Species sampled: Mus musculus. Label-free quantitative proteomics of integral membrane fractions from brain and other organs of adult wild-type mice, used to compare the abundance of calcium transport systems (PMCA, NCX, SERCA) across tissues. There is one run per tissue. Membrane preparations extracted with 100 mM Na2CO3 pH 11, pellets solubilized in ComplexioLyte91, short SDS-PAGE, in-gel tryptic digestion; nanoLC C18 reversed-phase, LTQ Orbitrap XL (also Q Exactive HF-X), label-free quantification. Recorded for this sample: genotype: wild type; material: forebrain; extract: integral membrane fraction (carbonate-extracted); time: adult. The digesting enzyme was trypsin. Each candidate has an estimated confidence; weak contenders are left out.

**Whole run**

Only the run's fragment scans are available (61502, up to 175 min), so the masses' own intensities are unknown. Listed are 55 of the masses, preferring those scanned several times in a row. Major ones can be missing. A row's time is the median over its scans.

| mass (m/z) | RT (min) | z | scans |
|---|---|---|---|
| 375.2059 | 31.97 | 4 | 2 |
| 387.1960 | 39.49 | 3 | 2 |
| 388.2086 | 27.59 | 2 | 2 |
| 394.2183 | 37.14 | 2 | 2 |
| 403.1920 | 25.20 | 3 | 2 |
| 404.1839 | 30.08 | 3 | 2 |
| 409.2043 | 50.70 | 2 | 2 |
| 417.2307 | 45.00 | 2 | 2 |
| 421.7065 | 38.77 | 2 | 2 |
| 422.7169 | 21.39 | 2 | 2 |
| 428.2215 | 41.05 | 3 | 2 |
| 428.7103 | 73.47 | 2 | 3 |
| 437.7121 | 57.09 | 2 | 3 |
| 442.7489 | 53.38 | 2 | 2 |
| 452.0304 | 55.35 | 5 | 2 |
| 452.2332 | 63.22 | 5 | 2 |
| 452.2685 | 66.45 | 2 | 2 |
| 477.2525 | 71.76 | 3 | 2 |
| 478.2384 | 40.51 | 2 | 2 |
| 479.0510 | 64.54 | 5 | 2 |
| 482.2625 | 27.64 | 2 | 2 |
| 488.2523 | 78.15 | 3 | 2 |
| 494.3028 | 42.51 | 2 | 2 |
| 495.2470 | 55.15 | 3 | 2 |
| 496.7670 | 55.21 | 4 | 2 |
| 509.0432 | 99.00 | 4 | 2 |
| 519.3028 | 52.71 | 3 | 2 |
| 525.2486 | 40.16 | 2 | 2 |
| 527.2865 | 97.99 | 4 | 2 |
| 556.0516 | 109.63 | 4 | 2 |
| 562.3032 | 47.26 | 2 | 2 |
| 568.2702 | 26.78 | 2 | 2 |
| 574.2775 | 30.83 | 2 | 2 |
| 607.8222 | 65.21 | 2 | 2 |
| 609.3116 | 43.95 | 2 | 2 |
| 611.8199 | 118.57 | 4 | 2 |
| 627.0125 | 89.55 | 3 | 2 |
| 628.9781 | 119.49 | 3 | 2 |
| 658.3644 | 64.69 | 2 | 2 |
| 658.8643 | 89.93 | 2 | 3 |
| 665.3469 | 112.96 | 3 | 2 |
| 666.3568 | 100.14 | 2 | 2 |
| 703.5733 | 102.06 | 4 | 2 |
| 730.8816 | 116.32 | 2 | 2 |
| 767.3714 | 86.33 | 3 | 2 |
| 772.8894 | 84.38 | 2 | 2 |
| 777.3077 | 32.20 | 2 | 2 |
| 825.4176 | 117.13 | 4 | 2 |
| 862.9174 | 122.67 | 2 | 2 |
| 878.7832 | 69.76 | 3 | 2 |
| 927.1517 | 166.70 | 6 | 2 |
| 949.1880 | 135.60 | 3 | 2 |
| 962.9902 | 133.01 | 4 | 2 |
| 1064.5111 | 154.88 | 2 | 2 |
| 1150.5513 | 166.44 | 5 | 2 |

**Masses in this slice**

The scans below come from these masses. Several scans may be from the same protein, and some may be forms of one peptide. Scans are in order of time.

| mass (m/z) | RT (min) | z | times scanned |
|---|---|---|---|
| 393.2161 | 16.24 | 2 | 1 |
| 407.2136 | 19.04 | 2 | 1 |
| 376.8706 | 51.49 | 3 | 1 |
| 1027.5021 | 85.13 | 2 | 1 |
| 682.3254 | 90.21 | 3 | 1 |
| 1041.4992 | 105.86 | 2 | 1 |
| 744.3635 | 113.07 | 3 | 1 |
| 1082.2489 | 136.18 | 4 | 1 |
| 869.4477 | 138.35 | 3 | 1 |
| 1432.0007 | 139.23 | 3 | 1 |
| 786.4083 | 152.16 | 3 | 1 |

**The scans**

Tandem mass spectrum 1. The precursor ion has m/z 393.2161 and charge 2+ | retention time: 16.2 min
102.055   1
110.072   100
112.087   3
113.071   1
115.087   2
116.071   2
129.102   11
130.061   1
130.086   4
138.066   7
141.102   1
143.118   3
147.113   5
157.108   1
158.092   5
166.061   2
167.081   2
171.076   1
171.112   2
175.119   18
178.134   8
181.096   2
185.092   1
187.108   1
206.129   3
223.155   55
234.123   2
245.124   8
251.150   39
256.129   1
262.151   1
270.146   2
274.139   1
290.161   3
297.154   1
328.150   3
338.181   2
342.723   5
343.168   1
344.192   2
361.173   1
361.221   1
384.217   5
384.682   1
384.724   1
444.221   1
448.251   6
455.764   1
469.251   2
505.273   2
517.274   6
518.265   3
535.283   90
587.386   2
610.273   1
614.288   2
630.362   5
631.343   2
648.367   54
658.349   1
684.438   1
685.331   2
Fragment ions: 175.119 [y1], 262.151 [y2], 361.221 [y3], 448.251 [y4], 535.283 [y5], 648.367 [y6], 251.150 [b2], 338.181 [b3], 157.108 [y1-H2O], 158.092 [y1-NH3], 245.124 [y2-NH3], 344.192 [y3-NH3], 517.274 [y5-H2O], 630.362 [y6-H2O], 631.343 [y6-NH3], 297.154 [b6-H2O^2+], 223.155 [a2], 187.108 [SV internal], 256.129 [SSV-H2O internal], 274.139 [SSV internal], 361.173 [SSVS internal], 110.072 [imm H], 112.087 [imm R-NH3]
Possible peptides: {"HLSSVSR": 0.99}

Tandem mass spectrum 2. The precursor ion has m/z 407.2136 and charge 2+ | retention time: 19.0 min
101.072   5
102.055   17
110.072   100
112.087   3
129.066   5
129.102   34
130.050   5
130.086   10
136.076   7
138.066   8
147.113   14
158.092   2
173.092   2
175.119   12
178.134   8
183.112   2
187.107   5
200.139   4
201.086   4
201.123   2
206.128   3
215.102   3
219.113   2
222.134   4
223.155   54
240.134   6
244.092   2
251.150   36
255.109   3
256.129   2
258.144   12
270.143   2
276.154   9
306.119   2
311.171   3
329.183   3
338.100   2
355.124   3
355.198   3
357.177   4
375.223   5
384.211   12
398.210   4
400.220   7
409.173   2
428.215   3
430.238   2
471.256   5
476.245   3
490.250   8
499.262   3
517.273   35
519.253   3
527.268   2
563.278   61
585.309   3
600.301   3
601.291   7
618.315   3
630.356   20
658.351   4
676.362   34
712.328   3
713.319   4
Fragment ions: 175.119 [y1], 476.245 [y4], 563.278 [y5], 676.362 [y6], 251.150 [b2], 158.092 [y1-NH3], 658.351 [y6-H2O], 223.155 [a2], 398.210 [precursor-H2O^2+], 183.112 [LS-H2O internal], 187.107 [VS internal], 201.123 [LS internal], 215.102 [S[+27.9949]V internal], 110.072 [imm H], 112.087 [imm R-NH3]
Possible peptides: {"HLSS[+27.9949]VSR": 0.45, "HLSSVS[+27.9949]R": 0.35, "HLS[+27.9949]SVSR": 0.05}

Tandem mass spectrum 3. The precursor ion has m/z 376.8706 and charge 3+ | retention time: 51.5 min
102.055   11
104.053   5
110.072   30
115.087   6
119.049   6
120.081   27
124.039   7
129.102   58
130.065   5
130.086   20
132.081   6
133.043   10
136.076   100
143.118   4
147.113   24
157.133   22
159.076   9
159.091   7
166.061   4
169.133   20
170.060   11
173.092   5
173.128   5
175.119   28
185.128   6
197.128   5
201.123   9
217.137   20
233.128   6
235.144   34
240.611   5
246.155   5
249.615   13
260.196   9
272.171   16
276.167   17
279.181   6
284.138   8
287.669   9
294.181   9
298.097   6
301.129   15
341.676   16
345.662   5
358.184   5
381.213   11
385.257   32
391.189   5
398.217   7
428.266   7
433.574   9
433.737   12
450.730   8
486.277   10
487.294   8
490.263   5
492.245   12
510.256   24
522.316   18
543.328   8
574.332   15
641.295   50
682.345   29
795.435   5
Fragment ions: 175.119 [y1], 385.257 [y3], 522.316 [y4], 682.345 [y5], 341.676 [y5^2+], 795.435 [y6], 398.217 [y6^2+], 433.737 [y7^2+], 235.144 [a2], 110.072 [imm H], 133.043 [imm C(cam)], 136.076 [imm Y]
Possible peptides: {"YVAIC[+57.0215]HPLR": 0.50, "YVAIC[+57.0215]HPIR": 0.50}

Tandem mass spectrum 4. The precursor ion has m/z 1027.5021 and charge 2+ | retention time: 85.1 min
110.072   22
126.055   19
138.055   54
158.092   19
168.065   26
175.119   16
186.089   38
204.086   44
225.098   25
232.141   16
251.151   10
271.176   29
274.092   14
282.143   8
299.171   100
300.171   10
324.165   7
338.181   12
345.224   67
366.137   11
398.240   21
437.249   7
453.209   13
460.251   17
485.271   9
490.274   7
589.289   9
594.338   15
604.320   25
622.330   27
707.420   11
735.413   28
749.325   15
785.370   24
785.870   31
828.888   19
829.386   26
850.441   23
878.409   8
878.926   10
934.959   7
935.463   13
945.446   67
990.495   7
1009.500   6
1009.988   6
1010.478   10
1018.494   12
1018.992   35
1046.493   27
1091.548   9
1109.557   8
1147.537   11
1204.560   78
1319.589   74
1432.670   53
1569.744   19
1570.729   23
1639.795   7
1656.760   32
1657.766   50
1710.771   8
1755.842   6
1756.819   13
Fragment ions: 175.119 [y1], 232.141 [y2], 345.224 [y3], 460.251 [y4], 589.289 [y5], 749.325 [y6], 945.446 [y8], 1046.493 [y9], 1147.537 [y10], 1204.560 [y11], 1319.589 [y12], 1432.670 [y13], 1569.744 [y14], 785.370 [y14^2+], 1656.760 [y15], 828.888 [y15^2+], 1755.842 [y16], 934.959 [y17^2+], 186.089 [b2], 299.171 [b3], 398.240 [b4], 485.271 [b5], 622.330 [b6], 735.413 [b7], 850.441 [b8], 1109.557 [b11], 282.143 [b3-NH3], 604.320 [b6-H2O], 990.495 [b10-H2O], 1091.548 [b11-H2O], 158.092 [a2], 271.176 [a3], 594.338 [a6], 707.420 [a7], 1018.494 [precursor-H2O^2+], 1018.992 [precursor-NH3^2+], 225.098 [SH internal], 251.151 [HL internal], 324.165 [VSH internal], 338.181 [SHL internal], 437.249 [LVSH internal], 453.209 [SHLD internal], 110.072 [imm H], 785.870 [y14^2+ iso1], 829.386 [y15^2+ iso1], 935.463 [y17^2+ iso1], 1657.766 [y15 iso1]
Possible peptides: {"NALVSHLDGTTPVC[+57.0215]EDIGR": 0.99}

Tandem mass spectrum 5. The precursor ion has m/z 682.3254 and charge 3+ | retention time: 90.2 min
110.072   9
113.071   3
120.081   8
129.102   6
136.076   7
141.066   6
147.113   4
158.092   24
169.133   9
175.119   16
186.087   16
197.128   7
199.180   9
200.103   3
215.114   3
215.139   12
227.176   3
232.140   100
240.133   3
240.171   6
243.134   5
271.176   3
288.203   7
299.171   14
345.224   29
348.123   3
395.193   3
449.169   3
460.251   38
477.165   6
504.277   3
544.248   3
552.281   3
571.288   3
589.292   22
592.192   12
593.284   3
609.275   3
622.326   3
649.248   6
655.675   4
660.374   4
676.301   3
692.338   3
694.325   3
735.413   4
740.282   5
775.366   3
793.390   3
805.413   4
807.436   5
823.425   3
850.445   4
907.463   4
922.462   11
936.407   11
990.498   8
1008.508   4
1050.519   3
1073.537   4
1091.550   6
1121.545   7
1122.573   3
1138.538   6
Against scan 4, the neutral mass is about 9.04 Da lighter. Recurring here: that scan's b6, b7, b8, y1, y2, y3, y4 and y5. Shifted by that mass: that scan's y6 to 740.282, y8 to 936.407.
Fragment ions: 175.119 [y1], 232.140 [y2], 345.224 [y3], 460.251 [y4], 589.292 [y5], 740.282 [y6], 936.407 [y8], 186.087 [b2], 299.171 [b3], 622.326 [b6], 735.413 [b7], 850.445 [b8], 907.463 [b9], 1008.508 [b10], 215.114 [y2-NH3], 571.288 [y5-H2O], 990.498 [b10-H2O], 1091.550 [b11-H2O], 158.092 [a2], 271.176 [a3], 169.133 [PV-CO internal], 197.128 [PV internal], 348.123 [PVC[+47.9847] internal], 449.169 [TPVC[+47.9847] internal], 477.165 [PVC[+47.9847]E internal], 592.192 [PVC[+47.9847]ED internal], 110.072 [imm H]
Possible peptides: {"NALVSHLDGTTPVC[+47.9847]EDIGR": 0.90}

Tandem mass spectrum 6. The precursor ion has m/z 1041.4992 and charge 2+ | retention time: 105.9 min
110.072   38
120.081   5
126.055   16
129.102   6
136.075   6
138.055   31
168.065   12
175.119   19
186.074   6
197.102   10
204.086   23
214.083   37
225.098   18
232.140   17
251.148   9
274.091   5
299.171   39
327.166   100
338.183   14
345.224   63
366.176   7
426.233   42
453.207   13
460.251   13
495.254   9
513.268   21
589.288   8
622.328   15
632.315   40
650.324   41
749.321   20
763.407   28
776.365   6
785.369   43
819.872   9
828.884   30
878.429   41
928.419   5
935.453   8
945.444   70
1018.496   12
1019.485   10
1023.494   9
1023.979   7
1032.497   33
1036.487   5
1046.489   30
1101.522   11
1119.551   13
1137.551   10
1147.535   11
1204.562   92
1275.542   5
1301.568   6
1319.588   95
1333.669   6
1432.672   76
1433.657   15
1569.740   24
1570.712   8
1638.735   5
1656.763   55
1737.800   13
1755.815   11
Compared with scan 4, this peptide measures about 27.99 Da heavier. Recurring here: that scan's y11, y12, y13, y14, y14^2+, y15, y15^2+ and y16. Moved by the same mass: scan 4's b2 to 214.083, b3 to 327.166, b4 to 426.233, b5 to 513.268, b6 to 650.324.
Fragment ions: 175.119 [y1], 232.140 [y2], 345.224 [y3], 460.251 [y4], 589.288 [y5], 749.321 [y6], 945.444 [y8], 1046.489 [y9], 1147.535 [y10], 1204.562 [y11], 1319.588 [y12], 1432.672 [y13], 1569.740 [y14], 785.369 [y14^2+], 1656.763 [y15], 828.884 [y15^2+], 1755.815 [y16], 214.083 [b2], 327.166 [b3], 426.233 [b4], 513.268 [b5], 650.324 [b6], 763.407 [b7], 878.429 [b8], 935.453 [b9], 1137.551 [b11], 1333.669 [b13], 928.419 [y8-NH3], 1301.568 [y12-H2O], 776.365 [y14-H2O^2+], 1638.735 [y15-H2O], 819.872 [y15-H2O^2+], 495.254 [b5-H2O], 632.315 [b6-H2O], 1018.496 [b10-H2O], 1019.485 [b10-NH3], 1119.551 [b11-H2O], 299.171 [a3], 622.328 [a6], 1032.497 [precursor-H2O^2+], 197.102 [SH-CO internal], 225.098 [SH internal], 251.148 [HL internal], 338.183 [SHL internal], 366.176 [HLD internal], 453.207 [SHLD internal], 110.072 [imm H]
Possible peptides: {"[+27.9949]-NALVSHLDGTTPVC[+57.0215]EDIGR": 0.85}

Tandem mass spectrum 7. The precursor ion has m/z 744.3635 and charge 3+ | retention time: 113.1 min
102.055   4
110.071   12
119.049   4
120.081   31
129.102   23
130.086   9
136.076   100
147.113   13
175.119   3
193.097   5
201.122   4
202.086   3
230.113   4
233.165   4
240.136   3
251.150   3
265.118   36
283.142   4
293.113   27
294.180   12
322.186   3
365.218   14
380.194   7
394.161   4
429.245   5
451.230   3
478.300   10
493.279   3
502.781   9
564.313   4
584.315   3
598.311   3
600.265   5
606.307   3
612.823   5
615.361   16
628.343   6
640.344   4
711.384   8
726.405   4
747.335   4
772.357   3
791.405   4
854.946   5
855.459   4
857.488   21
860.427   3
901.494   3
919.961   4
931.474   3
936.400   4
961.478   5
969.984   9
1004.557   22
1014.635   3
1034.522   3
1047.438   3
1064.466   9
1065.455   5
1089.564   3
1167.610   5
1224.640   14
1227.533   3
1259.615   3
Fragment ions: 147.113 [y1], 294.180 [y2], 365.218 [y3], 478.300 [y4], 615.361 [y5], 857.488 [y7], 429.245 [y7^2+], 1004.557 [y8], 502.781 [y8^2+], 1167.610 [y9], 584.315 [y9^2+], 1224.640 [y10], 612.823 [y10^2+], 854.946 [y15^2+], 969.984 [y17^2+], 1034.522 [y18^2+], 293.113 [b2], 394.161 [b3], 936.400 [b8], 1064.466 [b10], 1227.533 [b11], 129.102 [y1-H2O], 130.086 [y1-NH3], 961.478 [y17-NH3^2+], 747.335 [b6-H2O], 1047.438 [b10-NH3], 265.118 [a2], 251.150 [HL internal], 322.186 [HLA internal], 380.194 [LEH internal], 451.230 [EHLA internal], 493.279 [LEHL internal], 102.055 [imm E], 110.071 [imm H], 120.081 [imm F], 136.076 [imm Y]
Possible peptides: {"YETEKNNGAGYFLEHLAFK": 0.99}

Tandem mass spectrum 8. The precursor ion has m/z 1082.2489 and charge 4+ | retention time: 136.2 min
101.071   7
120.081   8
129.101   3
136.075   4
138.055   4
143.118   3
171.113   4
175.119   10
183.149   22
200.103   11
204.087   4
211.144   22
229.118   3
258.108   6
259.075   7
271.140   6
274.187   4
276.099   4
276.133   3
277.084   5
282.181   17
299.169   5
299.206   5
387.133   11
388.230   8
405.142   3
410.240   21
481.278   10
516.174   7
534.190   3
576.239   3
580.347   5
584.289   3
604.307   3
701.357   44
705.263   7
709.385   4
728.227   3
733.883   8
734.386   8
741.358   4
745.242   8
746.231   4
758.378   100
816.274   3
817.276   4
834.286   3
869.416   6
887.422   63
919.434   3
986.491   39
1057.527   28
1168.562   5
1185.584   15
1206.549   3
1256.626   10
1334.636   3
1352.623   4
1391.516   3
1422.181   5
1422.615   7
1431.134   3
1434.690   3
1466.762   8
Fragment ions: 175.119 [y1], 274.187 [y2], 388.230 [y3], 604.307 [y5], 701.357 [y6], 758.378 [y7], 887.422 [y8], 986.491 [y9], 1057.527 [y10], 1185.584 [y11], 1256.626 [y12], 1466.762 [y14], 733.883 [y14^2+], 277.084 [b2], 405.142 [b3], 534.190 [b4], 834.286 [b7], 741.358 [y7-NH3], 869.416 [y8-H2O], 1168.562 [y11-NH3], 584.289 [y11-H2O^2+], 259.075 [b2-H2O], 387.133 [b3-H2O], 516.174 [b4-H2O], 745.242 [b6-H2O], 746.231 [b6-NH3], 1391.516 [b12-H2O], 143.118 [AV-CO internal], 171.113 [AV internal], 183.149 [PL-CO internal], 200.103 [AQ internal], 211.144 [PL internal], 229.118 [VE internal], 258.108 [QE internal], 271.140 [AQA internal], 276.099 [M[+15.9949]Q internal], 276.133 [FQ internal], 282.181 [PLA internal], 299.169 [QAV internal], 410.240 [PLAQ internal], 481.278 [PLAQA internal], 580.347 [PLAQAV internal], 101.071 [imm Q], 120.081 [imm F], 136.075 [imm Y], 734.386 [y14^2+ iso1]
Possible peptides: {"EM[+15.9949]QENDASM[+15.9949]QNVVFDYLHATAFQGTPLAQAVEGPSENVR": 0.90}

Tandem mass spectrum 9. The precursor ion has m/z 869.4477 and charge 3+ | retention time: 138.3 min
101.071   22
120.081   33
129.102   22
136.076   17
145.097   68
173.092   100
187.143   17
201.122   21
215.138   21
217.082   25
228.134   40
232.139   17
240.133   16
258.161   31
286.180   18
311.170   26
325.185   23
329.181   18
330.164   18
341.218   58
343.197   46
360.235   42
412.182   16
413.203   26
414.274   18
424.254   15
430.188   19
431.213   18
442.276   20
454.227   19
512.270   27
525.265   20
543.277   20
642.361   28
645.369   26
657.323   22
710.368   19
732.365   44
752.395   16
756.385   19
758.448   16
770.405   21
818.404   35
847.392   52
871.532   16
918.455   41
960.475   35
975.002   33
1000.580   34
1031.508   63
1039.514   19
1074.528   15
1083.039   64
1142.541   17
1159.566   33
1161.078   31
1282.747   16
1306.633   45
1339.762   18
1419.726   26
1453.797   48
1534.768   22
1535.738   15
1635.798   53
Fragment ions: 232.139 [y2], 360.235 [y3], 732.365 [y6], 847.392 [y7], 960.475 [y8], 1031.508 [y9], 1159.566 [y10], 1306.633 [y11], 1419.726 [y12], 710.368 [y12^2+], 1534.768 [y13], 1635.798 [y14], 818.404 [y14^2+], 918.455 [y16^2+], 975.002 [y17^2+], 1039.514 [y18^2+], 1083.039 [y19^2+], 1161.078 [y21^2+], 173.092 [b2], 286.180 [b3], 343.197 [b4], 1142.541 [y10-NH3], 1074.528 [y19-NH3^2+], 325.185 [b4-H2O], 424.254 [b5-H2O], 145.097 [a2], 187.143 [LT-CO internal], 201.122 [TV internal], 215.138 [LT internal], 217.082 [SE internal], 330.164 [SEL internal], 341.218 [ALGV internal], 431.213 [SELT internal], 101.071 [imm Q], 120.081 [imm F]
Possible peptides: {"TALGVSELTVTDLFQAIDQEDKGR": 0.99}

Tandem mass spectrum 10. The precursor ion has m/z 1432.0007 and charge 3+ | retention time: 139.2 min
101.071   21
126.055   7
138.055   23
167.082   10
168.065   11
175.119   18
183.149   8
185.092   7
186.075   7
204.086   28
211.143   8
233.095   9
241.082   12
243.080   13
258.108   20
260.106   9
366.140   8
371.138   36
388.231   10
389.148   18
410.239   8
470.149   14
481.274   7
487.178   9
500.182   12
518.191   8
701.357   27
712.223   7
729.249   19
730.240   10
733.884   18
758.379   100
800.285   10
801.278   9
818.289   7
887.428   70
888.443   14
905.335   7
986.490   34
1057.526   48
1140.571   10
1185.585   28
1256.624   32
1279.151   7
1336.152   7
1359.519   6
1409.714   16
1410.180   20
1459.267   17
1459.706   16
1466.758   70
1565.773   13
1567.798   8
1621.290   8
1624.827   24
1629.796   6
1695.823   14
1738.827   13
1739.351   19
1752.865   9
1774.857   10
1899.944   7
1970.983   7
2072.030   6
Relative to scan 8, this peptide measures about 31.99 Da lighter. Shared peaks include that scan's y7, y8, y9, y10, y11, y12, y14 and y14^2+.
Fragment ions: 175.119 [y1], 388.231 [y3], 701.357 [y6], 758.379 [y7], 887.428 [y8], 986.490 [y9], 1057.526 [y10], 1185.585 [y11], 1256.624 [y12], 1466.758 [y14], 733.884 [y14^2+], 1567.798 [y15], 1624.827 [y16], 1752.865 [y17], 1899.944 [y18], 1970.983 [y19], 2072.030 [y20], 1140.571 [y22^2+], 1336.152 [y25^2+], 1409.714 [y26^2+], 1565.773 [y29^2+], 1629.796 [y30^2+], 1738.827 [y32^2+], 389.148 [b3], 518.191 [b4], 818.289 [b7], 905.335 [b8], 1621.290 [y30-NH3^2+], 243.080 [b2-H2O], 371.138 [b3-H2O], 500.182 [b4-H2O], 729.249 [b6-H2O], 730.240 [b6-NH3], 800.285 [b7-H2O], 801.278 [b7-NH3], 1359.519 [b12-H2O], 233.095 [a2], 167.082 [PS-H2O internal], 183.149 [PL-CO internal], 185.092 [PS internal], 211.143 [PL internal], 258.108 [QE internal], 260.106 [MQ internal], 410.239 [PLAQ internal], 481.274 [PLAQA internal], 487.178 [QEND internal], 101.071 [imm Q]
Possible peptides: {"EMQENDASMQNVVFDYLHATAFQGTPLAQAVEGPSENVR": 0.99}

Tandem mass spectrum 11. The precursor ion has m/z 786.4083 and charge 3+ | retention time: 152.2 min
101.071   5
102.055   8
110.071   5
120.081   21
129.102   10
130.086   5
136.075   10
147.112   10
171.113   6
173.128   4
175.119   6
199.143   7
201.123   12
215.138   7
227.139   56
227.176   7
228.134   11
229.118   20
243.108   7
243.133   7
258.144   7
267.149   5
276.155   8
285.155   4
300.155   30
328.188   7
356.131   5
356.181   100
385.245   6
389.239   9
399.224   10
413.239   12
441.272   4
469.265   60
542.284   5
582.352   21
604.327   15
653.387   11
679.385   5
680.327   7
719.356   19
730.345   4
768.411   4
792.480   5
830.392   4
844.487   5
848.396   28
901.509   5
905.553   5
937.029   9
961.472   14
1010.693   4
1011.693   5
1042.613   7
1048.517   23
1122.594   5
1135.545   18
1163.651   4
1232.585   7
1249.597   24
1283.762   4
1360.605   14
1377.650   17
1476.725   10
Fragment ions: 147.112 [y1], 276.155 [y2], 389.239 [y3], 604.327 [y5], 719.356 [y6], 848.396 [y7], 961.472 [y8], 1048.517 [y9], 1135.545 [y10], 1249.597 [y11], 1377.650 [y12], 1476.725 [y13], 227.139 [b2], 356.181 [b3], 469.265 [b4], 582.352 [b5], 653.387 [b6], 768.411 [b7], 129.102 [y1-H2O], 130.086 [y1-NH3], 258.144 [y2-H2O], 830.392 [y7-H2O], 1360.605 [y12-NH3], 680.327 [y12-H2O^2+], 730.345 [y13-NH3^2+], 199.143 [a2], 328.188 [a3], 441.272 [a4], 173.128 [SL-CO internal], 201.123 [SL internal], 215.138 [EL-CO internal], 227.176 [LL internal], 228.134 [VQ internal], 229.118 [VE internal], 243.108 [QN internal], 243.133 [EL internal], 300.155 [LAD internal], 399.224 [ADIV internal], 413.239 [LLAD internal], 101.071 [imm Q], 102.055 [imm E]
Possible peptides: {"[+27.9949]-VVELLADIVQNSSLEDSQIEK": 0.90}

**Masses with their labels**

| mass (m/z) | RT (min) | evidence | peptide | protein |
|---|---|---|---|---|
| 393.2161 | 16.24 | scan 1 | HLSSVSR | Uqcrc1 |
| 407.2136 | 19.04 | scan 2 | HLSS[+27.9949]VSR (site uncertain) | Uqcrc1 |
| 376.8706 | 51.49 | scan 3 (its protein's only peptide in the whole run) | YVAIC[+57.0215]HPLR (I or L uncertain) | Or51e2 (or a close relative) (rests on one peptide) |
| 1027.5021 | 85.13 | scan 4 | NALVSHLDGTTPVC[+57.0215]EDIGR | Uqcrc1 |
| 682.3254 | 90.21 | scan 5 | NALVSHLDGTTPVC[+47.9847]EDIGR | Uqcrc1 |
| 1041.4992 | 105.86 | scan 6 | [+27.9949]-NALVSHLDGTTPVC[+57.0215]EDIGR | Uqcrc1 |
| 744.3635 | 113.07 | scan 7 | YETEKNNGAGYFLEHLAFK | Uqcrc1 |
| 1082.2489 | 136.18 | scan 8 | EM[+15.9949]QENDASM[+15.9949]QNVVFDYLHATAFQGTPLAQAVEGPSENVR | Uqcrc1 |
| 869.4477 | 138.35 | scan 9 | TALGVSELTVTDLFQAIDQEDKGR | Lpcat1 |
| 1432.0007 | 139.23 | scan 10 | EMQENDASMQNVVFDYLHATAFQGTPLAQAVEGPSENVR | Uqcrc1 |
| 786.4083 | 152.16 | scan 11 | [+27.9949]-VVELLADIVQNSSLEDSQIEK | Uqcrc1 |

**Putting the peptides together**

- Scans 1, 2, 4, 5, 6, 7, 8, 10 and 11: 5 peptides of Cytochrome b-c1 complex subunit 1, mitochondrial (Uqcrc1, Q9CZ13). These scans cover residues 81-99, 143-163, 171-209, 249-255 and 397-415 of its 480 residues.